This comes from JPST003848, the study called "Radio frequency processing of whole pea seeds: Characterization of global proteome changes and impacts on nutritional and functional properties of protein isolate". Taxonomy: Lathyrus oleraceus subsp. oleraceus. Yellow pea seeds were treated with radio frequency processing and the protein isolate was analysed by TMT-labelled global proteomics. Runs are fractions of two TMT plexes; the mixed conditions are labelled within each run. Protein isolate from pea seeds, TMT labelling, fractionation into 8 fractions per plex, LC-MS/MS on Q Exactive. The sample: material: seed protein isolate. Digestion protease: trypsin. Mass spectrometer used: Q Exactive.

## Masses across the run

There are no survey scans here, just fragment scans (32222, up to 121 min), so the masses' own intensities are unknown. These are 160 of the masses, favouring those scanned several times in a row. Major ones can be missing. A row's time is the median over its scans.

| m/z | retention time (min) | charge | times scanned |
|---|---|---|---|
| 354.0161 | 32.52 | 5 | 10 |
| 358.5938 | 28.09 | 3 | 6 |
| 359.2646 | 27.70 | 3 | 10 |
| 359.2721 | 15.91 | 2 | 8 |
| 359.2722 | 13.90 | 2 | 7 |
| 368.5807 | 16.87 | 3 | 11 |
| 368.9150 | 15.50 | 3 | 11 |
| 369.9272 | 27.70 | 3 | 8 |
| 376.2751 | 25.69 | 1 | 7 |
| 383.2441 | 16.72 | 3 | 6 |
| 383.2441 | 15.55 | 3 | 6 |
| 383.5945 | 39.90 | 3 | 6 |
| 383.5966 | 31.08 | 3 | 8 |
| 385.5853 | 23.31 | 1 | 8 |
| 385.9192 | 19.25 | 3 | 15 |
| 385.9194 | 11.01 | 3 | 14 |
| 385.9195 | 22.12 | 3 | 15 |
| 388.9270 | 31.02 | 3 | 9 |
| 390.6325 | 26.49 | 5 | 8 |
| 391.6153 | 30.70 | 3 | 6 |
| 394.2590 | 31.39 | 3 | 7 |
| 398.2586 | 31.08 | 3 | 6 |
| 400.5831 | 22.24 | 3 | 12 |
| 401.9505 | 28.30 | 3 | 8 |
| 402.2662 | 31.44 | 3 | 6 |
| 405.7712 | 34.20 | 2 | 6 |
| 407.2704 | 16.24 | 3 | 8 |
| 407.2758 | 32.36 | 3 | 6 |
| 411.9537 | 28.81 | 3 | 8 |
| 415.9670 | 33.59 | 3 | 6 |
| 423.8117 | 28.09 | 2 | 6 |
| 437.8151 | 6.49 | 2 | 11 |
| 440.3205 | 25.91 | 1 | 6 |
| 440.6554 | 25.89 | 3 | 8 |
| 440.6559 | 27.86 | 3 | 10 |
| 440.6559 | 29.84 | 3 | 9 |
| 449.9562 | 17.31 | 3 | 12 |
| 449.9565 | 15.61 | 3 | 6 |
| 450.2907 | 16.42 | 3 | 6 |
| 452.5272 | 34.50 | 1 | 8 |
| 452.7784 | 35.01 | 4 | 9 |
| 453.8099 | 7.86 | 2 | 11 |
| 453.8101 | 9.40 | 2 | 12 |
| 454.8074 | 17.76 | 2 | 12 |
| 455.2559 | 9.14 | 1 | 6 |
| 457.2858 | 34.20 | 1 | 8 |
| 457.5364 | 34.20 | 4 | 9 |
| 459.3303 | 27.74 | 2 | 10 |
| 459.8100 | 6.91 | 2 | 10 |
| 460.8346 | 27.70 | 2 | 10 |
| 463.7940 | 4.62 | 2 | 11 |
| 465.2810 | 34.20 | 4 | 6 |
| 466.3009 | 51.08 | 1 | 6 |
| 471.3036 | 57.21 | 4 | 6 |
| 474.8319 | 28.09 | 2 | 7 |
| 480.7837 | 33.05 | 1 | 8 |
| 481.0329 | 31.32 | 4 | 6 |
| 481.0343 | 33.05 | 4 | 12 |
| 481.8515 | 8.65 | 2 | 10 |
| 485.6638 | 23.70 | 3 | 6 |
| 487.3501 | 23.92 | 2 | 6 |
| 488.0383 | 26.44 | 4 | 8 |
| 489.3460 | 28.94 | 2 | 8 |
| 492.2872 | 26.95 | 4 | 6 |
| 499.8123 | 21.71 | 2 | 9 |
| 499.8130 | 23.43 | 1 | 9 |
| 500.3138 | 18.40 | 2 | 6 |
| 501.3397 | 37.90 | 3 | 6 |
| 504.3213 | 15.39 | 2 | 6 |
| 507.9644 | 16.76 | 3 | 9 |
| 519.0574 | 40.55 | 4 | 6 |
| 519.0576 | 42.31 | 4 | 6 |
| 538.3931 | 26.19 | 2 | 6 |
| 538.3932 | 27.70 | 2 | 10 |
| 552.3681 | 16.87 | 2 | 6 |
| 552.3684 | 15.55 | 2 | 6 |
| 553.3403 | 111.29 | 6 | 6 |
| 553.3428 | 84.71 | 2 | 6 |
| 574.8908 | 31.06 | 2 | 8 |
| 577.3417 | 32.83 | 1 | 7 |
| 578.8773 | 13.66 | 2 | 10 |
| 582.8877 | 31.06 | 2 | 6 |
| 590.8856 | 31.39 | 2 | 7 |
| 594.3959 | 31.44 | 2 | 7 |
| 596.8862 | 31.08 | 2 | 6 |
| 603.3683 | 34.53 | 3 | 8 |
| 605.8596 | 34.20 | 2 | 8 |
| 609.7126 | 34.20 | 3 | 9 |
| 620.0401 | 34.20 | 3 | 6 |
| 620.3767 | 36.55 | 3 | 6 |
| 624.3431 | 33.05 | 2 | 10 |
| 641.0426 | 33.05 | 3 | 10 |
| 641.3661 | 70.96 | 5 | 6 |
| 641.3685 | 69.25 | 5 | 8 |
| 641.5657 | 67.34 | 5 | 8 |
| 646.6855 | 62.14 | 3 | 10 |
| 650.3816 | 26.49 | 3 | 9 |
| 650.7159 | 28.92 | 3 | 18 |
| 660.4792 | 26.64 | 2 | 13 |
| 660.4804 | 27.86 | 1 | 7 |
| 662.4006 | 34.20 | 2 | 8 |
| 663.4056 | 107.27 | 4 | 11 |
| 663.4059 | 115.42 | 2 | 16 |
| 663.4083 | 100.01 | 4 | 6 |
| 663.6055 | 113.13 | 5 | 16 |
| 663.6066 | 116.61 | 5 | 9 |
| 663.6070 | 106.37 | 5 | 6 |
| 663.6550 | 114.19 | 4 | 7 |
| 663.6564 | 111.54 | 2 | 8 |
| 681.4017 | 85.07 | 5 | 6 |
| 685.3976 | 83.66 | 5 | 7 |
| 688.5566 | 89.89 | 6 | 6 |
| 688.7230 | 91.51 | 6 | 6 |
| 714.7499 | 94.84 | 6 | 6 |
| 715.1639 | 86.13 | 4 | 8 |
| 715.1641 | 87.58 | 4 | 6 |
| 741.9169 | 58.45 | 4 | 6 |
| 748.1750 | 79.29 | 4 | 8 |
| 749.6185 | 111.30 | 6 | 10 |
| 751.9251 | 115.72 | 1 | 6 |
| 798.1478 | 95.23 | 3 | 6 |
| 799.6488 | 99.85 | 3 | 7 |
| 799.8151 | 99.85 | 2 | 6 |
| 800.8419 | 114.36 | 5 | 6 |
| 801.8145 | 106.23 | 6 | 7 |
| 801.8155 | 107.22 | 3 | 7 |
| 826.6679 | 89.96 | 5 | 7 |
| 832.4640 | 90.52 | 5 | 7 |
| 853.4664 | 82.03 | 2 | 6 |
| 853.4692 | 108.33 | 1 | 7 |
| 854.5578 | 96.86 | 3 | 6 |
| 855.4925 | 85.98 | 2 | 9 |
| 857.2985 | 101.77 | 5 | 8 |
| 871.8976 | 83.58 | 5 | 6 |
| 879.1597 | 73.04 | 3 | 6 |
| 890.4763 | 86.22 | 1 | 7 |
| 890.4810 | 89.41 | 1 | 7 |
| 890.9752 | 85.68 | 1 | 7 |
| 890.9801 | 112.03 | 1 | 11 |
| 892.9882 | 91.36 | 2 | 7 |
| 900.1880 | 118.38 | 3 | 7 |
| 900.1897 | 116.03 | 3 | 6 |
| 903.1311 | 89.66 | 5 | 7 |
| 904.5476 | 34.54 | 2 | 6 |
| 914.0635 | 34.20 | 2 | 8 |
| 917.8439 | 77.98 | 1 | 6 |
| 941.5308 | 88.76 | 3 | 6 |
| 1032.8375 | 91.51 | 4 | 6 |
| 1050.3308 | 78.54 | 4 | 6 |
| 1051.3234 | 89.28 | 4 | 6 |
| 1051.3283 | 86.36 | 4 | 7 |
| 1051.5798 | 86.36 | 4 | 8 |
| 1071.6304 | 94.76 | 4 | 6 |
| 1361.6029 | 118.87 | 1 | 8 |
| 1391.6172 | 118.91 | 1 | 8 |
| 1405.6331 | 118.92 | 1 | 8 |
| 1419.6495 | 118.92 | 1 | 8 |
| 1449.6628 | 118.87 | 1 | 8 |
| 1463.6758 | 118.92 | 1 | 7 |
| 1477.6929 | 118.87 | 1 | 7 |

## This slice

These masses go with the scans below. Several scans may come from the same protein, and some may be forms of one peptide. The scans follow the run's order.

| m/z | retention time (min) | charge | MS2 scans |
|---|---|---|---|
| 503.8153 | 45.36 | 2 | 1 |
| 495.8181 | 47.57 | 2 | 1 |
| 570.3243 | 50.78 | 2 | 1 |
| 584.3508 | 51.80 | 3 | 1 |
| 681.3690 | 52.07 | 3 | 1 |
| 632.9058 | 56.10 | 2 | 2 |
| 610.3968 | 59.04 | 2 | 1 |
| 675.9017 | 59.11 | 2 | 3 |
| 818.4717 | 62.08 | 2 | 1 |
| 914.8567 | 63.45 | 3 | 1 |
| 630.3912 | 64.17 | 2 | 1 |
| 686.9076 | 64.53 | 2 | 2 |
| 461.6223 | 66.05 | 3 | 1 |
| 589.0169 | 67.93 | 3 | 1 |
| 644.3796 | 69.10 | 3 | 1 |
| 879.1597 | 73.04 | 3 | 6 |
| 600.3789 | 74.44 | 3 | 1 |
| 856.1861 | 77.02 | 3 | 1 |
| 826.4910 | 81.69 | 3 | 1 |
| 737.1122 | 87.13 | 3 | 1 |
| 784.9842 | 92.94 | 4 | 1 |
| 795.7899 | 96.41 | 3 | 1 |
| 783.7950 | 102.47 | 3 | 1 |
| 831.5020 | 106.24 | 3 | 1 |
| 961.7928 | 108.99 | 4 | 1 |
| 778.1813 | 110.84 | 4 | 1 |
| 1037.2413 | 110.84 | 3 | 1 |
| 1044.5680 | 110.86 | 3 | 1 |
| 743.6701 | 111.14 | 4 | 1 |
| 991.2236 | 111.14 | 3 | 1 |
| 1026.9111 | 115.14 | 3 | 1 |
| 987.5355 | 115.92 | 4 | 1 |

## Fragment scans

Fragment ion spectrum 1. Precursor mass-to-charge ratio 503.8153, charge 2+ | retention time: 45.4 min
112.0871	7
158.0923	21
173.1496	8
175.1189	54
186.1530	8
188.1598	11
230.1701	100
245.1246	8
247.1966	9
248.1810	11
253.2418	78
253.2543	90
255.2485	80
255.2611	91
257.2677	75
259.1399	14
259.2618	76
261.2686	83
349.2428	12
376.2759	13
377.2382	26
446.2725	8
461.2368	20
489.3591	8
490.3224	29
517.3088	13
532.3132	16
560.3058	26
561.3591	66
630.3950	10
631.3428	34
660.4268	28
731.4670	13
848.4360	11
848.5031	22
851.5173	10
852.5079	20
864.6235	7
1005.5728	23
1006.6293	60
Rank 1: (+229.16)-FIAVATR
Match probability: 99%
Protein: DPP6 N-terminal domain-like protein (KIW84_052592, A0A9D4WS58)
Fragment ions: 175.1189 is y1+; 446.2725 is y4+; 517.3088 is y5+; 630.3950 is y6+; 377.2382 is b1+; 490.3224 is b2+; 561.3591 is b3+; 660.4268 is b4+; 731.4670 is b5+; 158.0923 is y1-NH3+; 259.1399 is y2-NH3+; 349.2428 is a1+; 1006.6293 is precursor+; 112.0871 is Imm-R-NH3; 230.1701 is cleaved tag

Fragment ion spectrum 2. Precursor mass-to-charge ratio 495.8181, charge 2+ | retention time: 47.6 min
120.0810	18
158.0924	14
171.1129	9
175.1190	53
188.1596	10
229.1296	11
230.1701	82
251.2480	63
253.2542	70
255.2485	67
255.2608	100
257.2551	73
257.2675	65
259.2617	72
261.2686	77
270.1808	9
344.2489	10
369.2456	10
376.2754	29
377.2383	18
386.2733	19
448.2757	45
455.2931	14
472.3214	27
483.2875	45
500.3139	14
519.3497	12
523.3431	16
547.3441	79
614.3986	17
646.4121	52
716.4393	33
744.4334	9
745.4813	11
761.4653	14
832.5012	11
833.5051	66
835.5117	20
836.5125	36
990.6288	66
Rank 1: (+229.16)-FAVVVAR
Match probability: 99%
Protein: 6,7-dimethyl-8-ribityllumazine synthase (KIW84_072245, A0A9D4ZWX6)
Fragment ions: 175.1190 is y1+; 614.3986 is y6+; 377.2383 is b1+; 448.2757 is b2+; 547.3441 is b3+; 646.4121 is b4+; 745.4813 is b5+; 158.0924 is y1-NH3+; 229.1296 is y2-NH3+; 519.3497 is a3+; 990.6288 is precursor+; 270.1808 is internal AVV; 120.0810 is Imm-F; 230.1701 is cleaved tag

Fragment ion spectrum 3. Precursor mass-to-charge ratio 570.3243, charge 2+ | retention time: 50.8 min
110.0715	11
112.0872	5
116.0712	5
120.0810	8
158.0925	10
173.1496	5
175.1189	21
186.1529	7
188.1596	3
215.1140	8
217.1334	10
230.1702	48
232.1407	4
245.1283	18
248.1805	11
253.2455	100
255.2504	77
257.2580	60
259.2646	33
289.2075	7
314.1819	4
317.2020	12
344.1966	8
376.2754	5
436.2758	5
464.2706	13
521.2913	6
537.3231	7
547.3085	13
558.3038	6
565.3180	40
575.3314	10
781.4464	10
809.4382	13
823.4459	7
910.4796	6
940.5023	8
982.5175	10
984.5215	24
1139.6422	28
Rank 1: (+229.16)-SFTPFVGR
Match probability: 99%
Protein: GS catalytic domain-containing protein (KIW84_062061, A0A9D4W628)
Fragment ions: 175.1189 is y1+; 232.1407 is y2+; 575.3314 is y5+; 823.4459 is y7+; 317.2020 is b1+; 464.2706 is b2+; 565.3180 is b3+; 809.4382 is b5+; 158.0925 is y1-NH3+; 215.1140 is y2-NH3+; 314.1819 is y3-NH3+; 558.3038 is y5-NH3+; 547.3085 is b3-H2O+; 289.2075 is a1+; 436.2758 is a2+; 537.3231 is a3+; 781.4464 is a5+; 1139.6422 is precursor+; 344.1966 is internal PFV; 112.0872 is Imm-R-NH3; 120.0810 is Imm-F; 230.1702 is cleaved tag

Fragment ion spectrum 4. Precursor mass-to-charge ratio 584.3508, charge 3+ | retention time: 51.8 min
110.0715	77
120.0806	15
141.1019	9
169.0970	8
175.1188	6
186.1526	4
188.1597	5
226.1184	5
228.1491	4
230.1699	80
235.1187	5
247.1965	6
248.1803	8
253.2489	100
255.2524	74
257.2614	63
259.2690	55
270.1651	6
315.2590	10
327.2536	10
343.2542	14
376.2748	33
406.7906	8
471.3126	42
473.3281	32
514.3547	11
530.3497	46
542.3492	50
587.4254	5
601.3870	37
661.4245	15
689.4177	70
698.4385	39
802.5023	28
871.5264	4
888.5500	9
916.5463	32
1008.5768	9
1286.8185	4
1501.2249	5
Rank 1: (+229.16)-LQAFLNHPAGPK(+229.16)
Match probability: 99%
Protein: Mitochondrial pyruvate carrier (KIW84_014820, A0A9D5BP28)
Fragment ions: 376.2748 is y1+; 473.3281 is y2+; 530.3497 is y3+; 601.3870 is y4+; 698.4385 is y5+; 343.2542 is b1+; 471.3126 is b2+; 542.3492 is b3+; 689.4177 is b4+; 802.5023 is b5+; 916.5463 is b6+; 315.2590 is a1+; 514.3547 is a3+; 661.4245 is a4+; 888.5500 is a6+; 141.1019 is internal PA-CO; 169.0970 is internal PA; 226.1184 is internal PAG; 235.1187 is internal HP; 110.0715 is Imm-H; 120.0806 is Imm-F; 230.1699 is cleaved tag

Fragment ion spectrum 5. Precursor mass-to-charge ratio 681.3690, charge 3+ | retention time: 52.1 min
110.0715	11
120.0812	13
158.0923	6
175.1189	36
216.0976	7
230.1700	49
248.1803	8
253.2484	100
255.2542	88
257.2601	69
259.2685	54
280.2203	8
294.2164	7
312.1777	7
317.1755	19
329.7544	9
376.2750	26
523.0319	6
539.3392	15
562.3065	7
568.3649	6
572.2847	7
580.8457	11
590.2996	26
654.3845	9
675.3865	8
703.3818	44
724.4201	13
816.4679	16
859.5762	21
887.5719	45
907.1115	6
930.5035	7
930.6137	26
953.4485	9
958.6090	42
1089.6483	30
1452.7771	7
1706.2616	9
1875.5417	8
Rank 1: (+229.16)-K(+229.16)VSNAMAFSTAWDR
Match probability: 99%
Protein: DPP6 N-terminal domain-like protein (KIW84_052592, A0A9D4WS58)
Fragment ions: 175.1189 is y1+; 953.4485 is y8+; 294.2164 is b1++; 887.5719 is b4+; 958.6090 is b5+; 1089.6483 is b6+; 580.8457 is b7++; 654.3845 is b8++; 158.0923 is y1-NH3+; 859.5762 is a4+; 930.6137 is a5+; 120.0812 is Imm-F; 230.1700 is cleaved tag

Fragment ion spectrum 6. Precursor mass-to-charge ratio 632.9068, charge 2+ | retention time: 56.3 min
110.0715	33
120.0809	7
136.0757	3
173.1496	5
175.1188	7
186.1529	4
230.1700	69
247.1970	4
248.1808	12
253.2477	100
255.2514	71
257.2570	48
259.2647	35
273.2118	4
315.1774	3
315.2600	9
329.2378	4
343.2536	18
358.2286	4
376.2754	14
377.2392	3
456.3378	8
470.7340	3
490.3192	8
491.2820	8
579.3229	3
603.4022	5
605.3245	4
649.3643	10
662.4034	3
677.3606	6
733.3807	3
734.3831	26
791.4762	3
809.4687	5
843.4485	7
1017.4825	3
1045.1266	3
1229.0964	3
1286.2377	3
Rank 1: (+229.16)-LIFTAGGK(+229.16)
Match probability: 70%
Protein: HECT-type E3 ubiquitin transferase (KIW84_073916, A0A9D4VQ61), if the peptide is right
Fragment ions: 376.2754 is y1+; 490.3192 is y3+; 662.4034 is y5+; 809.4687 is y6+; 343.2536 is b1+; 456.3378 is b2+; 603.4022 is b3+; 315.2600 is a1+; 120.0809 is Imm-F; 230.1700 is cleaved tag

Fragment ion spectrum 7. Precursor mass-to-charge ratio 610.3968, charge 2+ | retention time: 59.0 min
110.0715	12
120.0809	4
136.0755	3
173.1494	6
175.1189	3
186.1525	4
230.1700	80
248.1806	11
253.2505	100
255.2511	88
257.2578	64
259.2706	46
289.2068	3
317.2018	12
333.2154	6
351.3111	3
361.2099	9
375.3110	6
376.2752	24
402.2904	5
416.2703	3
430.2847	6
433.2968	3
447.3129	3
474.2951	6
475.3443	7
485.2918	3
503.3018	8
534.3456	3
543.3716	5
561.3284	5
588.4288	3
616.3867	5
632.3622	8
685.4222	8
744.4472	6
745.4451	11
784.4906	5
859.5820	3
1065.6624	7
Rank 1: (+229.16)-MTGILVK(+229.16)
Match probability: 15%
Close rivals: (+229.16)-MLSAVLK(+229.16) [10%]
More than one peptide fits the precursor and some of the fragments.
Fragment ions (first sequence): 376.2752 is y1+; 475.3443 is y2+; 588.4288 is y3+; 859.5820 is y6+; 361.2099 is b1+; 632.3622 is b4+; 745.4451 is b5+; 333.2154 is a1+; 230.1700 is cleaved tag

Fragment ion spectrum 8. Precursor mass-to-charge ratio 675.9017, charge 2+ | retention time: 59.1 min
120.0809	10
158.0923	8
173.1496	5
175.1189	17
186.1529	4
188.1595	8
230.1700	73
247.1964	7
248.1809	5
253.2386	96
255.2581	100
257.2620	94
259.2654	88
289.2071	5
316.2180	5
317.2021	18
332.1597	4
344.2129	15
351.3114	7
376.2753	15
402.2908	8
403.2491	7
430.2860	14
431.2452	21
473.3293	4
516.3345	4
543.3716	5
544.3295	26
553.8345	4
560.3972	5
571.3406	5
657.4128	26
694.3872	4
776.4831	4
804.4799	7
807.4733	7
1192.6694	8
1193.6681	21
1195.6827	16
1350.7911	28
Rank 1: (+229.16)-NSIIFTTLGR
Match probability: 99%
Protein: DPP6 N-terminal domain-like protein (KIW84_052592, A0A9D4WS58)
Fragment ions: 175.1189 is y1+; 694.3872 is y6+; 807.4733 is y7+; 344.2129 is b1+; 431.2452 is b2+; 544.3295 is b3+; 657.4128 is b4+; 804.4799 is b5+; 158.0923 is y1-NH3+; 316.2180 is a1+; 403.2491 is a2+; 516.3345 is a3+; 776.4831 is a5+; 1350.7911 is precursor+; 120.0809 is Imm-F; 230.1700 is cleaved tag

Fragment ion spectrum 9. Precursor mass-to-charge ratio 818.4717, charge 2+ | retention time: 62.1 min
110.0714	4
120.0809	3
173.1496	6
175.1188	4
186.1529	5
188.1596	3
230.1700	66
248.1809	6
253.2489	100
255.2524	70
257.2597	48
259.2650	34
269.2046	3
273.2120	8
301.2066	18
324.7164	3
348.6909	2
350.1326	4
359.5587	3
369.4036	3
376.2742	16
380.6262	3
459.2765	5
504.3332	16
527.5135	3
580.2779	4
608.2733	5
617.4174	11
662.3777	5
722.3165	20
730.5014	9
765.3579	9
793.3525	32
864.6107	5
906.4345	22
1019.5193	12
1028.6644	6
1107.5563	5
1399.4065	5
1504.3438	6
Rank 1: [+229.1629]-ATGC[+45.9877]NALLIQK[+229.1629]
Match probability: 90%
Protein: T-complex protein 1 subunit delta (KIW84_070236, A0A9D4VFP7)
Fragment ions: 376.2742 is y1+; 504.3332 is y2+; 617.4174 is y3+; 730.5014 is y4+; 1028.6644 is y7+; 301.2066 is b1+; 459.2765 is b3+; 608.2733 is b4+; 722.3165 is b5+; 793.3525 is b6+; 906.4345 is b7+; 1019.5193 is b8+; 273.2120 is a1+; 580.2779 is a4+; 765.3579 is a6+; 230.1700 is cleaved tag

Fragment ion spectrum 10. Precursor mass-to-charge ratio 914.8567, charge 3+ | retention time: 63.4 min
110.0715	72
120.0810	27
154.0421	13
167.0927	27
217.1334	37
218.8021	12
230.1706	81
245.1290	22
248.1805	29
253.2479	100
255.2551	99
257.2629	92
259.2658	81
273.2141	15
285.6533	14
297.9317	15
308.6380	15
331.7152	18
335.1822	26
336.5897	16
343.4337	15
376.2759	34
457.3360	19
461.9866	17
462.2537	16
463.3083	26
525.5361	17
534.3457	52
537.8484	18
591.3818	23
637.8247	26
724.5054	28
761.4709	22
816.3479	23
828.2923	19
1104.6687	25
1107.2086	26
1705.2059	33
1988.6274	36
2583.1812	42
Rank 1: unknown

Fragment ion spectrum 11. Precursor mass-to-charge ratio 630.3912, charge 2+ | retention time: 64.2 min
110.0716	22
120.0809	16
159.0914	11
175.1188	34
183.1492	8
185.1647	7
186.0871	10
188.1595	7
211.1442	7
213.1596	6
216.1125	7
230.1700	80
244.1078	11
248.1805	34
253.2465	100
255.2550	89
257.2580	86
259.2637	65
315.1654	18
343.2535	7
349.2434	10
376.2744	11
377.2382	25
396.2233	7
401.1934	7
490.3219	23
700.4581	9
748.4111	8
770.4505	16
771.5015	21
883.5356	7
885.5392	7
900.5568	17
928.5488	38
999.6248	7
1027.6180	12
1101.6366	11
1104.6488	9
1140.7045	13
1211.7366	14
Rank 1: (+229.16)-FLPIANISR
Match probability: 99%
Protein: Nuclear transcription factor Y subunit B-8 (KIW84_031715, A0A9D5B176)
Fragment ions: 175.1188 is y1+; 770.4505 is y7+; 883.5356 is y8+; 377.2382 is b1+; 490.3219 is b2+; 700.4581 is b4+; 771.5015 is b5+; 885.5392 is b6+; 349.2434 is a1+; 120.0809 is Imm-F; 230.1700 is cleaved tag

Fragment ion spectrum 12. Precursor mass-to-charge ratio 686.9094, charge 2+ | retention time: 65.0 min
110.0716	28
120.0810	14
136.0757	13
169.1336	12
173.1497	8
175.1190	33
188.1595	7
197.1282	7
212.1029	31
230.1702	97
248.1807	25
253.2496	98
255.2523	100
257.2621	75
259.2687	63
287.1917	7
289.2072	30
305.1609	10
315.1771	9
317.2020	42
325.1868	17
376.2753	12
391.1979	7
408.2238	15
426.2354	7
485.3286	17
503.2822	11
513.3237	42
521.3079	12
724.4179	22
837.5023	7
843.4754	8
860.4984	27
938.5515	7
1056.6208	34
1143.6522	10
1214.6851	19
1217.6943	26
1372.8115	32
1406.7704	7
Rank 1: (+229.16)-SPVPNLTLFR
Match probability: 99%
Protein: DPP6 N-terminal domain-like protein (KIW84_052592, A0A9D4WS58)
Fragment ions: 175.1190 is y1+; 860.4984 is y7+; 1056.6208 is y9+; 317.2020 is b1+; 513.3237 is b3+; 724.4179 is b5+; 837.5023 is b6+; 938.5515 is b7+; 305.1609 is y2-NH3+; 843.4754 is y7-NH3+; 289.2072 is a1+; 485.3286 is a3+; 1372.8115 is precursor+; 325.1868 is internal PNL; 408.2238 is internal PVPN; 426.2354 is internal PNLT; 521.3079 is internal PVPNL; 120.0810 is Imm-F; 230.1702 is cleaved tag

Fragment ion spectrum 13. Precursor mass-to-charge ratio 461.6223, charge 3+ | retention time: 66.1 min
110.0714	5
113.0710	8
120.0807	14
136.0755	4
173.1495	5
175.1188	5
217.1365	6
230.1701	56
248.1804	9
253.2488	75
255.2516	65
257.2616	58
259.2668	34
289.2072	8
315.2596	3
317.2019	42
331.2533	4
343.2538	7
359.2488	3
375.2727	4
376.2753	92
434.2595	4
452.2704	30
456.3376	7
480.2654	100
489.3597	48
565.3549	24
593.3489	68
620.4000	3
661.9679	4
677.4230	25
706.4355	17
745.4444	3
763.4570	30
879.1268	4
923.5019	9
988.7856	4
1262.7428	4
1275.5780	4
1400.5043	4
Rank 1: (+229.16)-SYILGMIK(+229.16)
Match probability: 99%
Protein: T-complex protein 1 subunit delta (KIW84_070236, A0A9D4VFP7)
Fragment ions: 376.2753 is y1+; 489.3597 is y2+; 620.4000 is y3+; 677.4230 is y4+; 317.2019 is b1+; 480.2654 is b2+; 593.3489 is b3+; 706.4355 is b4+; 763.4570 is b5+; 359.2488 is y1-NH3+; 745.4444 is b5-H2O+; 289.2072 is a1+; 452.2704 is a2+; 565.3549 is a3+; 136.0755 is Imm-Y; 230.1701 is cleaved tag

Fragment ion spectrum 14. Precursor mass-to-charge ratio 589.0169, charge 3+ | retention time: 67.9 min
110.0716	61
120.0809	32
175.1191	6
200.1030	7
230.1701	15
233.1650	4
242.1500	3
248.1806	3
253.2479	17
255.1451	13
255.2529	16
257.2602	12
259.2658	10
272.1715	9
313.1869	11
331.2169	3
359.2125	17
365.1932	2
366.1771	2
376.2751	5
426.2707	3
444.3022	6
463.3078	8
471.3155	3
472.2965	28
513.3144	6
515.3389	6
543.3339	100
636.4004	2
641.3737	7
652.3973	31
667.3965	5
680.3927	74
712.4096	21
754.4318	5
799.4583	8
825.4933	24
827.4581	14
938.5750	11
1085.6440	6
Rank 1: (+229.16)-EIAHFILAQIQPR
Match probability: 99%
Protein: COP9 signalosome complex subunit 4 (KIW84_074812, A0A9D4VTR6)
Fragment ions: 175.1191 is y1+; 272.1715 is y2+; 513.3144 is y4+; 641.3737 is y5+; 712.4096 is y6+; 825.4933 is y7+; 938.5750 is y8+; 1085.6440 is y9+; 359.2125 is b1+; 472.2965 is b2+; 543.3339 is b3+; 680.3927 is b4+; 827.4581 is b5+; 255.1451 is y2-NH3+; 331.2169 is a1+; 444.3022 is a2+; 515.3389 is a3+; 652.3973 is a4+; 200.1030 is internal AQ; 242.1500 is internal QI; 313.1869 is internal LAQ; 426.2707 is internal ILAQ; 110.0716 is Imm-H; 120.0809 is Imm-F; 230.1701 is cleaved tag

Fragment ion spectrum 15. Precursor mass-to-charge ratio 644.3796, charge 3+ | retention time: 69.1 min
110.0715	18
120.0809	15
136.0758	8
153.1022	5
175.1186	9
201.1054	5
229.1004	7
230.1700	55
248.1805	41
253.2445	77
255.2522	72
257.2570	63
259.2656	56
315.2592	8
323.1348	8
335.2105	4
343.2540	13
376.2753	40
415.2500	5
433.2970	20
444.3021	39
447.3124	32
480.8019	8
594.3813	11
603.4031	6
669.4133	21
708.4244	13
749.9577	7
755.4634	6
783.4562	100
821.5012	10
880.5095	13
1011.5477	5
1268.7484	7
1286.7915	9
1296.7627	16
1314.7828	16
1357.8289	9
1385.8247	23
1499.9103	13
Rank 1: (+229.16)-ITPQNPMVINFAK(+229.16)
Match probability: 99%
Protein: RRM domain-containing protein (KIW84_021730, A0A9D5B4D2)
Fragment ions: 376.2753 is y1+; 447.3124 is y2+; 594.3813 is y3+; 708.4244 is y4+; 821.5012 is y5+; 343.2540 is b1+; 444.3021 is b2+; 669.4133 is b4+; 783.4562 is b5+; 880.5095 is b6+; 1011.5477 is b7+; 315.2592 is a1+; 755.4634 is a5+; 120.0809 is Imm-F; 230.1700 is cleaved tag

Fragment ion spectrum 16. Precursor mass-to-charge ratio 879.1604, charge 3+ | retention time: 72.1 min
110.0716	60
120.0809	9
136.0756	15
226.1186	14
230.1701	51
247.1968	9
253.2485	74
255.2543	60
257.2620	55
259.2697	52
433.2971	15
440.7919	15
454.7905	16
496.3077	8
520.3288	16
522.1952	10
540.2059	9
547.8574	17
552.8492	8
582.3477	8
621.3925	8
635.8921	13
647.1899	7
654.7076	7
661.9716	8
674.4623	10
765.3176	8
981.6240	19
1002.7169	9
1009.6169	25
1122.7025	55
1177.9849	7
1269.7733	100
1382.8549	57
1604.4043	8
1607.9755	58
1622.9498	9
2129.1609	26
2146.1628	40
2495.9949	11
Rank 1: no peptide assigned

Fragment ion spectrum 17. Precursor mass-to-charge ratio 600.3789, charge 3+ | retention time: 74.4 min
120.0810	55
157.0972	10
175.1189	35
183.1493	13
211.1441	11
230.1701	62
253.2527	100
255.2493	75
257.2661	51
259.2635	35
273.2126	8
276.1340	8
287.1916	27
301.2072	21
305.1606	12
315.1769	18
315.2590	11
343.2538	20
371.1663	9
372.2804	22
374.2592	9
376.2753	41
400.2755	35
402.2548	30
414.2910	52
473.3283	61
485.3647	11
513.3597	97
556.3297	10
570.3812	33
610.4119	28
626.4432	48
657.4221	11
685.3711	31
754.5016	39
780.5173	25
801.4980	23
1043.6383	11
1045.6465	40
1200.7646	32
Rank 1: (+229.16)-IAVIQFQISPPK(+229.16)
Match probability: 99%
Protein: T-complex protein 1 subunit delta (KIW84_070236, A0A9D4VFP7)
Fragment ions: 376.2753 is y1+; 473.3283 is y2+; 570.3812 is y3+; 343.2538 is b1+; 414.2910 is b2+; 513.3597 is b3+; 626.4432 is b4+; 754.5016 is b5+; 315.2590 is a1+; 485.3647 is a3+; 120.0810 is Imm-F; 230.1701 is cleaved tag

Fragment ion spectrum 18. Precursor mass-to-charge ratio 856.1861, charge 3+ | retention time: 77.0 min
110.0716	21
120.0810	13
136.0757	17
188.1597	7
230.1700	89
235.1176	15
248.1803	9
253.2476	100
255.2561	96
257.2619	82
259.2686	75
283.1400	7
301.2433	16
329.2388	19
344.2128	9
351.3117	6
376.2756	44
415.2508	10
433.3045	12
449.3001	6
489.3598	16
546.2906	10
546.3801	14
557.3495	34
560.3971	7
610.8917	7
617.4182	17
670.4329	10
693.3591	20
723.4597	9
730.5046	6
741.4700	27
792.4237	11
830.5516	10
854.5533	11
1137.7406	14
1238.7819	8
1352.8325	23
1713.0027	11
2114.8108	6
Rank 1: (+229.16)-K(+229.16)VGSPPITNIQGWLAGLK(+229.16)
Match probability: 90%
Protein: Nicalin (KIW84_074386, A0A9D4VR49)
Fragment ions: 376.2756 is y1+; 489.3598 is y2+; 546.3801 is y3+; 617.4182 is y4+; 730.5046 is y5+; 830.5516 is b4+; 1137.7406 is b7+; 1238.7819 is b8+; 1352.8325 is b9+; 610.8917 is b8-H2O++; 230.1700 is cleaved tag

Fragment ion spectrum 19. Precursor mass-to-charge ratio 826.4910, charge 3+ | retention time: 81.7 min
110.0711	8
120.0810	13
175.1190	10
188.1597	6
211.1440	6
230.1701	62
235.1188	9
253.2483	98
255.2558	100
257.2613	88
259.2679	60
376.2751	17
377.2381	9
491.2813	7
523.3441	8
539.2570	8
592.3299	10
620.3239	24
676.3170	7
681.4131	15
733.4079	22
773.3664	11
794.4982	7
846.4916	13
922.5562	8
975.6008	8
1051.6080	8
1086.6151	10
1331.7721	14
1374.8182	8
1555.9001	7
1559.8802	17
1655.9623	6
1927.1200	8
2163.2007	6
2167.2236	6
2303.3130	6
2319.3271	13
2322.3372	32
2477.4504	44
Rank 1: (+229.16)-FNEIITRPLLEGALGTFK(+229.16)
Match probability: 99%
Protein: 6,7-dimethyl-8-ribityllumazine synthase (KIW84_072245, A0A9D4ZWX6)
Fragment ions: 376.2751 is y1+; 523.3441 is y2+; 681.4131 is y4+; 794.4982 is y5+; 922.5562 is y7+; 1374.8182 is y11+; 377.2381 is b1+; 491.2813 is b2+; 620.3239 is b3+; 733.4079 is b4+; 846.4916 is b5+; 1555.9001 is b11+; 1086.6151 is b7-NH3+; 592.3299 is a3+; 2477.4504 is precursor+; 120.0810 is Imm-F; 230.1701 is cleaved tag

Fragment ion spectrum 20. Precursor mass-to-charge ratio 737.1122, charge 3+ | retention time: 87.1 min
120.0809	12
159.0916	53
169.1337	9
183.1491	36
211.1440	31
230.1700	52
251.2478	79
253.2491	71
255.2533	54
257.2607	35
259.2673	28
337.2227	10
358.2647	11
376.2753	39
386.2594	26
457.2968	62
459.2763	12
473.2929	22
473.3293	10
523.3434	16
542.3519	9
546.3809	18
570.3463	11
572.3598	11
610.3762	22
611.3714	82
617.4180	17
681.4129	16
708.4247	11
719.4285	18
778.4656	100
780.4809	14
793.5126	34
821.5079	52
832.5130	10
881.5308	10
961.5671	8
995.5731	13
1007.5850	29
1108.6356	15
Relative to scan 18, the neutral mass is about 357.22 Da lighter. Recurring here: scan 18's y1+, y3+ and y4+.
Rank 1: (+229.16)-VGSPPITNIQGWLAGLK(+229.16)
Match probability: 99%
Protein: Nicalin (KIW84_074386, A0A9D4VR49)
Fragment ions: 376.2753 is y1+; 546.3809 is y3+; 617.4180 is y4+; 386.2594 is b2+; 473.2929 is b3+; 570.3463 is b4+; 780.4809 is b6+; 881.5308 is b7+; 995.5731 is b8+; 358.2647 is a2+; 542.3519 is a4+; 159.0916 is Imm-W; 230.1700 is cleaved tag

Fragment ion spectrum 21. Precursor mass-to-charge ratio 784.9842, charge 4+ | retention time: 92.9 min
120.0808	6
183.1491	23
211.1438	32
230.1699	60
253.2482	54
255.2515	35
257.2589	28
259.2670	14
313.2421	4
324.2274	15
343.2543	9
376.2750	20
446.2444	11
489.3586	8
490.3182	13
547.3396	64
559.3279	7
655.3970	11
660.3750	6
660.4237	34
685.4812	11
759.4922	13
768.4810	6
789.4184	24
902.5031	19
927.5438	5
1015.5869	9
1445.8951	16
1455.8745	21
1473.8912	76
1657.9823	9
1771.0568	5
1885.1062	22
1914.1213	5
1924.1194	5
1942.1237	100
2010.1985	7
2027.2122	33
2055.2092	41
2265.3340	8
Rank 1: (+229.16)-SELTELLTK(+229.16)PSLNGIPLLVLGNK(+229.16)
Match probability: 99%
Protein: ADP-ribosylation factor-like protein 8c (KIW84_021510, A0A9D4YBV6)
Fragment ions: 376.2750 is y1+; 490.3182 is y2+; 547.3396 is y3+; 660.4237 is y4+; 759.4922 is y5+; 446.2444 is b2+; 559.3279 is b3+; 660.3750 is b4+; 789.4184 is b5+; 902.5031 is b6+; 1015.5869 is b7+; 1473.8912 is b9+; 1657.9823 is b11+; 1771.0568 is b12+; 1885.1062 is b13+; 1942.1237 is b14+; 2055.2092 is b15+; 2265.3340 is b17+; 1455.8745 is b9-H2O+; 1924.1194 is b14-H2O+; 1445.8951 is a9+; 1914.1213 is a14+; 2027.2122 is a15+; 183.1491 is internal IP-CO; 211.1438 is internal IP; 324.2274 is internal IPL; 685.4812 is internal LLTK(+229.16); 230.1699 is cleaved tag

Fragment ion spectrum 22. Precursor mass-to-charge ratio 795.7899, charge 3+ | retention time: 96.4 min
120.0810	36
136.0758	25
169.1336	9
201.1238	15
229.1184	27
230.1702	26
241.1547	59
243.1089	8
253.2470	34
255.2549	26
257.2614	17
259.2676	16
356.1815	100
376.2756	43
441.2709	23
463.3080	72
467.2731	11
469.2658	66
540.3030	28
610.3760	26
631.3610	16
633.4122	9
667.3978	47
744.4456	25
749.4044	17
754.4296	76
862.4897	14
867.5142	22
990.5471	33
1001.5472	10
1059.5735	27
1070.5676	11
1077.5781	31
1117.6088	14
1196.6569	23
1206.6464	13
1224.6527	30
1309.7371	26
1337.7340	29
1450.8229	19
Rank 1: (+229.16)-SSNIIQESLVSFFASGLK(+229.16)
Match probability: 90%
Protein: TOG domain-containing protein (KIW84_030259, A0A9D5AZ25)
Fragment ions: 376.2756 is y1+; 633.4122 is y4+; 631.3610 is b4+; 744.4456 is b5+; 1001.5472 is b7+; 1070.5676 is b8-H2O+; 120.0810 is Imm-F; 230.1702 is cleaved tag

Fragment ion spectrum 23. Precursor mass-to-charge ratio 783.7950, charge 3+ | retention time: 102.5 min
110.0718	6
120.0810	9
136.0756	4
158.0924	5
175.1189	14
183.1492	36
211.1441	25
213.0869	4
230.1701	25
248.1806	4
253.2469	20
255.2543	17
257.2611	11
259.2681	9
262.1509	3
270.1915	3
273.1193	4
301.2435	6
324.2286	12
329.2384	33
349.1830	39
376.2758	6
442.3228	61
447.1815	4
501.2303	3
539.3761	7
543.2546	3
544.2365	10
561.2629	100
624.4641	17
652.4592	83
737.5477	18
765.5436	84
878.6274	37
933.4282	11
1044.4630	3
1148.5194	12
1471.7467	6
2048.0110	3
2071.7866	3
Rank 1: (+229.16)-VLPLIIPILSQGLSDPDSSR
Match probability: 99%
Protein: TOG domain-containing protein (KIW84_030259, A0A9D5AZ25)
Fragment ions: 175.1189 is y1+; 262.1509 is y2+; 349.1830 is y3+; 561.2629 is y5+; 933.4282 is y9+; 1148.5194 is y11+; 1471.7467 is y14+; 329.2384 is b1+; 442.3228 is b2+; 539.3761 is b3+; 652.4592 is b4+; 765.5436 is b5+; 878.6274 is b6+; 158.0924 is y1-NH3+; 447.1815 is y4-NH3+; 543.2546 is y5-H2O+; 544.2365 is y5-NH3+; 1044.4630 is y10-NH3+; 301.2435 is a1+; 624.4641 is a4+; 737.5477 is a5+; 183.1492 is internal LP-CO; 211.1441 is internal LP; 213.0869 is internal DP; 273.1193 is internal SQG; 324.2286 is internal LPL; 230.1701 is cleaved tag

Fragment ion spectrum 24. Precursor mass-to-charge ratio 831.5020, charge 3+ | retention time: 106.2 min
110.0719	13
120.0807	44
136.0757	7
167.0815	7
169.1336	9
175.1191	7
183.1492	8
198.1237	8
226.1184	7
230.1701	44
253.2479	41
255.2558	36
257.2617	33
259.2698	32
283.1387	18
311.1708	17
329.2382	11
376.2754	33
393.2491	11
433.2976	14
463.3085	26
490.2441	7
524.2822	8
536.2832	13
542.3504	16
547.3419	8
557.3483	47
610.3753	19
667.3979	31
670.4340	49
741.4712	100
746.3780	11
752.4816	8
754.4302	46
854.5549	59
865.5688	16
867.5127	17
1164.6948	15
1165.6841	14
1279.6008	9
Rank 1: (+229.16)-ALQPILPIFLQGLINGSAELR
Match probability: 90%
Protein: TOG domain-containing protein (KIW84_030259, A0A9D5AZ25)
Fragment ions: 175.1191 is y1+; 746.3780 is y7+; 542.3504 is b3+; 752.4816 is b5+; 865.5688 is b6+; 120.0807 is Imm-F; 230.1701 is cleaved tag

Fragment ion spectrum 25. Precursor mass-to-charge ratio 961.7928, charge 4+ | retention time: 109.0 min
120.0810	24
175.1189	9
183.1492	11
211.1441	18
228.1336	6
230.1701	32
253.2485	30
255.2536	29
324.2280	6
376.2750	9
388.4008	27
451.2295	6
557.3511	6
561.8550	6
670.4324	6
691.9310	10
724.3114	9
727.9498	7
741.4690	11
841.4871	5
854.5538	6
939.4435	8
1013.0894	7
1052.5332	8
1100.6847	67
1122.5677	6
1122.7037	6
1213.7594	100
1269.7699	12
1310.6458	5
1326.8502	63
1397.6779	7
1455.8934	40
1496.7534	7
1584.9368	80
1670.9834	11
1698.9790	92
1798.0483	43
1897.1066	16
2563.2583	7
Rank 1: [+229.1629]-K[+229.1629]GQITNILEENVVQPLLVSTSAITLATEC[+45.9877]VR
Match probability: 90%
Protein: T-complex protein 1 subunit delta (KIW84_070236, A0A9D4VFP7)
Fragment ions: 175.1189 is y1+; 724.3114 is y6+; 1122.5677 is y10+; 1310.6458 is y12+; 1397.6779 is y13+; 1496.7534 is y14+; 1100.6847 is b6+; 1213.7594 is b7+; 1326.8502 is b8+; 1455.8934 is b9+; 1584.9368 is b10+; 1698.9790 is b11+; 1798.0483 is b12+; 1897.1066 is b13+; 1013.0894 is b14++; 841.4871 is b11-NH3++; 1670.9834 is a11+; 183.1492 is internal PL-CO; 211.1441 is internal PL; 228.1336 is internal NI; 324.2280 is internal PLL; 230.1701 is cleaved tag

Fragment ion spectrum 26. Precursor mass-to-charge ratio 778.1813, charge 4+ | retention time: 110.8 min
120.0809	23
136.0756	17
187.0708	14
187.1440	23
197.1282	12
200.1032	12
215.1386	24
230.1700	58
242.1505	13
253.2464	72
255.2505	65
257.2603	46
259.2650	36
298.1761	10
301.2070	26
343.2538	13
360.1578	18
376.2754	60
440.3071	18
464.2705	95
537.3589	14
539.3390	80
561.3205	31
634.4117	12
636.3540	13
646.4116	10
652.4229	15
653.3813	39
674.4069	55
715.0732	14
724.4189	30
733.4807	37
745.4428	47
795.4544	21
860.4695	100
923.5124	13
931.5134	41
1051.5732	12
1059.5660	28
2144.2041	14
Rank 1: (+229.16)-AYPLADAQLTITIMDLVQQAANYK(+229.16)
Match probability: 99%
Protein: RNA binding protein snu13 (KIW84_041349, A0A9D4XCE2)
Fragment ions: 376.2754 is y1+; 539.3390 is y2+; 653.3813 is y3+; 724.4189 is y4+; 795.4544 is y5+; 923.5124 is y6+; 1051.5732 is y7+; 301.2070 is b1+; 464.2705 is b2+; 561.3205 is b3+; 674.4069 is b4+; 745.4428 is b5+; 860.4695 is b6+; 931.5134 is b7+; 1059.5660 is b8+; 636.3540 is y3-NH3+; 646.4116 is a4+; 187.0708 is internal AD; 187.1440 is internal LT-CO; 197.1282 is internal LT-H2O; 200.1032 is internal AQ; 215.1386 is internal LT; 242.1505 is internal QL; 360.1578 is internal IMD; 136.0756 is Imm-Y; 230.1700 is cleaved tag

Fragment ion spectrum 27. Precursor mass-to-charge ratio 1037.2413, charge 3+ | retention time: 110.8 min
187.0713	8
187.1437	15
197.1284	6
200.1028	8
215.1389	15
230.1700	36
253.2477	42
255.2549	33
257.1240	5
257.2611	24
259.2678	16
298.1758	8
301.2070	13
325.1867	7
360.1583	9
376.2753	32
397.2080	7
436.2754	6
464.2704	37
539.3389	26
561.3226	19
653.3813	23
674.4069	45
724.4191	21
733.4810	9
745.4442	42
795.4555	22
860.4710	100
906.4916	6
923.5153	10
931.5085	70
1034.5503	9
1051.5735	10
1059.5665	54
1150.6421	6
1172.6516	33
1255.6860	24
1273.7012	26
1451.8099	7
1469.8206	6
The same neutral mass as scan 26, in a different charge state and at about the same time. The peaks in common include scan 26's b8+, y1+, y2+, y3+, y4+, y5+, y6+ and y7+.
Rank 1: (+229.16)-AYPLADAQLTITIMDLVQQAANYK(+229.16)
Match probability: 99%
Protein: RNA binding protein snu13 (KIW84_041349, A0A9D4XCE2)
Fragment ions: 376.2753 is y1+; 539.3389 is y2+; 653.3813 is y3+; 724.4191 is y4+; 795.4555 is y5+; 923.5153 is y6+; 1051.5735 is y7+; 1150.6421 is y8+; 301.2070 is b1+; 464.2704 is b2+; 561.3226 is b3+; 674.4069 is b4+; 745.4442 is b5+; 860.4710 is b6+; 931.5085 is b7+; 1059.5665 is b8+; 1172.6516 is b9+; 1273.7012 is b10+; 906.4916 is y6-NH3+; 1034.5503 is y7-NH3+; 1255.6860 is b10-H2O+; 1469.8206 is b12-H2O+; 436.2754 is a2+; 187.0713 is internal AD; 187.1437 is internal LT-CO; 197.1284 is internal LT-H2O; 200.1028 is internal AQ; 215.1389 is internal LT; 257.1240 is internal QQ; 360.1583 is internal IMD; 397.2080 is internal PLAD; 230.1700 is cleaved tag

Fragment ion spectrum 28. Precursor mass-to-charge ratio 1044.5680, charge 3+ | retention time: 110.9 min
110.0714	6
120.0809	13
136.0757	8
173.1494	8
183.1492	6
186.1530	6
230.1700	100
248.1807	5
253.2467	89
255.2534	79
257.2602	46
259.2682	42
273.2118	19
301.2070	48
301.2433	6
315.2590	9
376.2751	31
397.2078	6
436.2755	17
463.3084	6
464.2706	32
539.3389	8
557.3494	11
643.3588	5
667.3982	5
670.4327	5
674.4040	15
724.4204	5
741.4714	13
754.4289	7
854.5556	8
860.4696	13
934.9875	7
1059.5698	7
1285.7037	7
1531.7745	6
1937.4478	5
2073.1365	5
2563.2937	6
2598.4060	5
Rank 1: no reliable match

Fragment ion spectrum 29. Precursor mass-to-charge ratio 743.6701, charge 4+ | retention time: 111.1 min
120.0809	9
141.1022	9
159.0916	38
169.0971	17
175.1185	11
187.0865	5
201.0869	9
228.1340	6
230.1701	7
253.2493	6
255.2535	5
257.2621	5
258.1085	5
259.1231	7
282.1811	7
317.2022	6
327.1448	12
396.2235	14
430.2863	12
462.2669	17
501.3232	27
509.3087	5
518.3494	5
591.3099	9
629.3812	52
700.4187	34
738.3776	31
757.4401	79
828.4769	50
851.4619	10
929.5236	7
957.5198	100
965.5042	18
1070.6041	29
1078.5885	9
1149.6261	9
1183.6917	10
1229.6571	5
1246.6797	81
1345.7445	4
Rank 1: (+229.16)-SLAQAGAEILVGTWVPALNIFESSLR
Match probability: 99%
Protein: Enoyl-[acyl-carrier-protein] reductase [NADH], chloroplastic (KIW84_034698, A0A9D4Y040)
Fragment ions: 175.1185 is y1+; 462.2669 is y4+; 591.3099 is y5+; 738.3776 is y6+; 851.4619 is y7+; 965.5042 is y8+; 1078.5885 is y9+; 1149.6261 is y10+; 1246.6797 is y11+; 1345.7445 is y12+; 317.2022 is b1+; 430.2863 is b2+; 501.3232 is b3+; 629.3812 is b4+; 700.4187 is b5+; 757.4401 is b6+; 828.4769 is b7+; 957.5198 is b8+; 1070.6041 is b9+; 1183.6917 is b10+; 1229.6571 is y11-NH3+; 929.5236 is a8+; 141.1022 is internal PA-CO; 169.0971 is internal PA; 201.0869 is internal AE; 228.1340 is internal LN; 258.1085 is internal GAE; 282.1811 is internal PAL; 396.2235 is internal PALN; 509.3087 is internal PALNI; 120.0809 is Imm-F; 159.0916 is Imm-W; 230.1701 is cleaved tag

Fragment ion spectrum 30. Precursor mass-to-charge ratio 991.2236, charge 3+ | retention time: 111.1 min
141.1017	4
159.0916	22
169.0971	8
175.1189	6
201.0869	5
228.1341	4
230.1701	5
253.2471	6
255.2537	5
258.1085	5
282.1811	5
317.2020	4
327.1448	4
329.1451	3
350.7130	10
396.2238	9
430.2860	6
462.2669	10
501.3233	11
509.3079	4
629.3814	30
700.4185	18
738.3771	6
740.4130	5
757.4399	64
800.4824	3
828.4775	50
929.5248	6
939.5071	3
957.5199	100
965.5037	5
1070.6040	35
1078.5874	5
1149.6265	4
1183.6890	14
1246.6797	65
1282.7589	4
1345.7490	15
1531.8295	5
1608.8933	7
The same neutral mass as scan 29, at another charge and at about the same time. The peaks in common include that scan's y1+, y4+, y6+, y8+, y9+, y10+, y11+ and y12+.
Rank 1: (+229.16)-SLAQAGAEILVGTWVPALNIFESSLR
Match probability: 99%
Protein: Enoyl-[acyl-carrier-protein] reductase [NADH], chloroplastic (KIW84_034698, A0A9D4Y040)
Fragment ions: 175.1189 is y1+; 462.2669 is y4+; 738.3771 is y6+; 965.5037 is y8+; 1078.5874 is y9+; 1149.6265 is y10+; 1246.6797 is y11+; 1345.7490 is y12+; 1531.8295 is y13+; 317.2020 is b1+; 430.2860 is b2+; 501.3233 is b3+; 629.3814 is b4+; 700.4185 is b5+; 757.4399 is b6+; 828.4775 is b7+; 957.5199 is b8+; 1070.6040 is b9+; 1183.6890 is b10+; 1282.7589 is b11+; 740.4130 is b6-NH3+; 939.5071 is b8-H2O+; 1608.8933 is b14-H2O+; 800.4824 is a7+; 929.5248 is a8+; 141.1017 is internal PA-CO; 169.0971 is internal PA; 201.0869 is internal AE; 228.1341 is internal LN; 258.1085 is internal GAE; 282.1811 is internal PAL; 329.1451 is internal AGAE; 396.2238 is internal PALN; 509.3079 is internal PALNI; 159.0916 is Imm-W; 230.1701 is cleaved tag

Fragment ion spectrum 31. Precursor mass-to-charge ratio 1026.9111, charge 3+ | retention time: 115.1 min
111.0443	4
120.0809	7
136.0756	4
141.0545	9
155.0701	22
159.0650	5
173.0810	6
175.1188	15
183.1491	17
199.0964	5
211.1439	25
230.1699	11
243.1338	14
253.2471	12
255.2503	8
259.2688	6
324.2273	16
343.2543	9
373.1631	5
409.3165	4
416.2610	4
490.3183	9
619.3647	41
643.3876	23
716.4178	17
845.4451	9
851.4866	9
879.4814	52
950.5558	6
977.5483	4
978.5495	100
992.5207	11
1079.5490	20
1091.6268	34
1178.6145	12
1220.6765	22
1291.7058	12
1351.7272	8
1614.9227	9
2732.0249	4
Rank 1: (+229.16)-LFEPYVIEMLPLLLVSFSDQVAAVR
Match probability: 99%
Protein: TOG domain-containing protein (KIW84_030259, A0A9D5AZ25)
Fragment ions: 175.1188 is y1+; 416.2610 is y4+; 643.3876 is y6+; 845.4451 is y8+; 992.5207 is y9+; 1079.5490 is y10+; 1178.6145 is y11+; 1291.7058 is y12+; 1614.9227 is y15+; 343.2543 is b1+; 490.3183 is b2+; 619.3647 is b3+; 716.4178 is b4+; 879.4814 is b5+; 978.5495 is b6+; 1091.6268 is b7+; 1220.6765 is b8+; 1351.7272 is b9+; 851.4866 is a5+; 950.5558 is a6+; 183.1491 is internal LP-CO; 211.1439 is internal LP; 243.1338 is internal IE; 324.2273 is internal LPL; 120.0809 is Imm-F; 136.0756 is Imm-Y; 230.1699 is cleaved tag

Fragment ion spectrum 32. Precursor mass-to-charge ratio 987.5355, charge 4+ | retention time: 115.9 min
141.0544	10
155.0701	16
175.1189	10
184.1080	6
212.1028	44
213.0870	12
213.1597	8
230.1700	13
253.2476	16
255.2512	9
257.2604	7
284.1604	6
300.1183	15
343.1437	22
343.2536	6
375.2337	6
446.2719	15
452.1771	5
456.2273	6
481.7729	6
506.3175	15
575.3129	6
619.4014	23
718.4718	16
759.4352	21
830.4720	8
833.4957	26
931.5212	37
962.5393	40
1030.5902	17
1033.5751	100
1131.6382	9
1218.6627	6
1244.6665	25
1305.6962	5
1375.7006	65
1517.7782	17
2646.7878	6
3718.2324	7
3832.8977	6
Rank 1: (+229.16)-LYLVDEAPNMISTLIVLLSDPDSSTVTAALEALSR
Match probability: 99%
Protein: TOG domain-containing protein (KIW84_030259, A0A9D5AZ25)
Fragment ions: 175.1189 is y1+; 375.2337 is y3+; 446.2719 is y4+; 575.3129 is y5+; 759.4352 is y7+; 830.4720 is y8+; 931.5212 is y9+; 1030.5902 is y10+; 1131.6382 is y11+; 1218.6627 is y12+; 1305.6962 is y13+; 1517.7782 is y15+; 343.2536 is b1+; 506.3175 is b2+; 619.4014 is b3+; 718.4718 is b4+; 833.4957 is b5+; 962.5393 is b6+; 1033.5751 is b7+; 1244.6665 is b9+; 1375.7006 is b10+; 184.1080 is internal PN-CO; 212.1028 is internal PN; 213.0870 is internal DP; 213.1597 is internal LV; 300.1183 is internal SDP; 343.1437 is internal PNM; 456.2273 is internal PNMI; 230.1700 is cleaved tag

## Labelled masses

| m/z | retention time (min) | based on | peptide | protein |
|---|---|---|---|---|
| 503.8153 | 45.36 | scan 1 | (+229.16)-FIAVATR | DPP6 N-terminal domain-like protein (A0A9D4WS58) |
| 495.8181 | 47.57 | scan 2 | (+229.16)-FAVVVAR | 6,7-dimethyl-8-ribityllumazine synthase (A0A9D4ZWX6) |
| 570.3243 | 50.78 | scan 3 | (+229.16)-SFTPFVGR | GS catalytic domain-containing protein (A0A9D4W628) |
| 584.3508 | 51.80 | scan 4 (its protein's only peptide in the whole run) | (+229.16)-LQAFLNHPAGPK(+229.16) | Mitochondrial pyruvate carrier (A0A9D5BP28) (rests on one peptide) |
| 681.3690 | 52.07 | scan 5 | (+229.16)-K(+229.16)VSNAMAFSTAWDR | DPP6 N-terminal domain-like protein (A0A9D4WS58) |
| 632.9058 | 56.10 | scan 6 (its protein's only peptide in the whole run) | (+229.16)-LIFTAGGK(+229.16) (uncertain) | HECT-type E3 ubiquitin transferase (A0A9D4VQ61), if the peptide is right (rests on one peptide) |
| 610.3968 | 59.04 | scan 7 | (+229.16)-MTGILVK(+229.16) (only a guess) | - |
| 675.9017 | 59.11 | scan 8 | (+229.16)-NSIIFTTLGR | DPP6 N-terminal domain-like protein (A0A9D4WS58) |
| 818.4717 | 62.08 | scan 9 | [+229.1629]-ATGC[+45.9877]NALLIQK[+229.1629] | T-complex protein 1 subunit delta (A0A9D4VFP7) |
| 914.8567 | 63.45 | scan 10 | unassigned | - |
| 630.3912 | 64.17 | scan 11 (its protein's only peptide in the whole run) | (+229.16)-FLPIANISR | Nuclear transcription factor Y subunit B-8 (A0A9D5B176) (rests on one peptide) |
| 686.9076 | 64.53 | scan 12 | (+229.16)-SPVPNLTLFR | DPP6 N-terminal domain-like protein (A0A9D4WS58) |
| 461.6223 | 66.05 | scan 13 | (+229.16)-SYILGMIK(+229.16) | T-complex protein 1 subunit delta (A0A9D4VFP7) |
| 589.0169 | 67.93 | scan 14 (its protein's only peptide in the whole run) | (+229.16)-EIAHFILAQIQPR | COP9 signalosome complex subunit 4 (A0A9D4VTR6) (rests on one peptide) |
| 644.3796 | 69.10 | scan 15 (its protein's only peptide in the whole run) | (+229.16)-ITPQNPMVINFAK(+229.16) | RRM domain-containing protein (A0A9D5B4D2) (rests on one peptide) |
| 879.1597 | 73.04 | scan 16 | unassigned | - |
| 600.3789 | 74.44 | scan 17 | (+229.16)-IAVIQFQISPPK(+229.16) | T-complex protein 1 subunit delta (A0A9D4VFP7) |
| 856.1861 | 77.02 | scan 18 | (+229.16)-K(+229.16)VGSPPITNIQGWLAGLK(+229.16) | Nicalin (A0A9D4VR49) |
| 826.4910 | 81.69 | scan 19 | (+229.16)-FNEIITRPLLEGALGTFK(+229.16) | 6,7-dimethyl-8-ribityllumazine synthase (A0A9D4ZWX6) |
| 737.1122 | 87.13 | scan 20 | (+229.16)-VGSPPITNIQGWLAGLK(+229.16) | Nicalin (A0A9D4VR49) |
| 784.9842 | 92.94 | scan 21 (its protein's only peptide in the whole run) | (+229.16)-SELTELLTK(+229.16)PSLNGIPLLVLGNK(+229.16) | ADP-ribosylation factor-like protein 8c (A0A9D4YBV6) (rests on one peptide) |
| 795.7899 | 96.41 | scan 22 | (+229.16)-SSNIIQESLVSFFASGLK(+229.16) | TOG domain-containing protein (A0A9D5AZ25) |
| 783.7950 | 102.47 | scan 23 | (+229.16)-VLPLIIPILSQGLSDPDSSR | TOG domain-containing protein (A0A9D5AZ25) |
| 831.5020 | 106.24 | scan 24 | (+229.16)-ALQPILPIFLQGLINGSAELR | TOG domain-containing protein (A0A9D5AZ25) |
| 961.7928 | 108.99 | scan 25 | [+229.1629]-K[+229.1629]GQITNILEENVVQPLLVSTSAITLATEC[+45.9877]VR | T-complex protein 1 subunit delta (A0A9D4VFP7) |
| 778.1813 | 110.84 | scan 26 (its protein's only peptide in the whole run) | (+229.16)-AYPLADAQLTITIMDLVQQAANYK(+229.16) | RNA binding protein snu13 (A0A9D4XCE2) (rests on one peptide) |
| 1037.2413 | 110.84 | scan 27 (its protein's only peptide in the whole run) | (+229.16)-AYPLADAQLTITIMDLVQQAANYK(+229.16) | RNA binding protein snu13 (A0A9D4XCE2) (rests on one peptide) |
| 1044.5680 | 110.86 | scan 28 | unassigned | - |
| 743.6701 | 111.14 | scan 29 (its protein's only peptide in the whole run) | (+229.16)-SLAQAGAEILVGTWVPALNIFESSLR | Enoyl-[acyl-carrier-protein] reductase [NADH], chloroplastic (A0A9D4Y040) (rests on one peptide) |
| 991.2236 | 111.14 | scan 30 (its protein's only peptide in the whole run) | (+229.16)-SLAQAGAEILVGTWVPALNIFESSLR | Enoyl-[acyl-carrier-protein] reductase [NADH], chloroplastic (A0A9D4Y040) (rests on one peptide) |
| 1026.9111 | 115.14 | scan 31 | (+229.16)-LFEPYVIEMLPLLLVSFSDQVAAVR | TOG domain-containing protein (A0A9D5AZ25) |
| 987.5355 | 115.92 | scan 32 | (+229.16)-LYLVDEAPNMISTLIVLLSDPDSSTVTAALEALSR | TOG domain-containing protein (A0A9D5AZ25) |

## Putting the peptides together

- Scans 1, 5, 8 and 12: 4 peptides of DPP6 N-terminal domain-like protein (KIW84_052592, A0A9D4WS58). These scans cover residues 31-40, 322-328, 395-404 and 439-452 of its 697 residues.
- Scans 2 and 19: 2 peptides of 6,7-dimethyl-8-ribityllumazine synthase (KIW84_072245, A0A9D4ZWX6). These scans cover residues 88-112 of its 236 residues.
- Scans 9, 13, 17 and 25: 4 peptides of T-complex protein 1 subunit delta (KIW84_070236, A0A9D4VFP7). These scans cover residues 238-249, 273-280, 284-294 and 488-518 of its 530 residues.
- Scans 18 and 20: 2 peptides of Nicalin (KIW84_074386, A0A9D4VR49). These scans cover residues 197-214 of its 564 residues.
- Scans 22, 23, 24, 31 and 32: 5 peptides of TOG domain-containing protein (KIW84_030259, A0A9D5AZ25). These scans cover residues 407-424, 1415-1439, 1922-1941, 2147-2181 and 2228-2248 of its 2631 residues.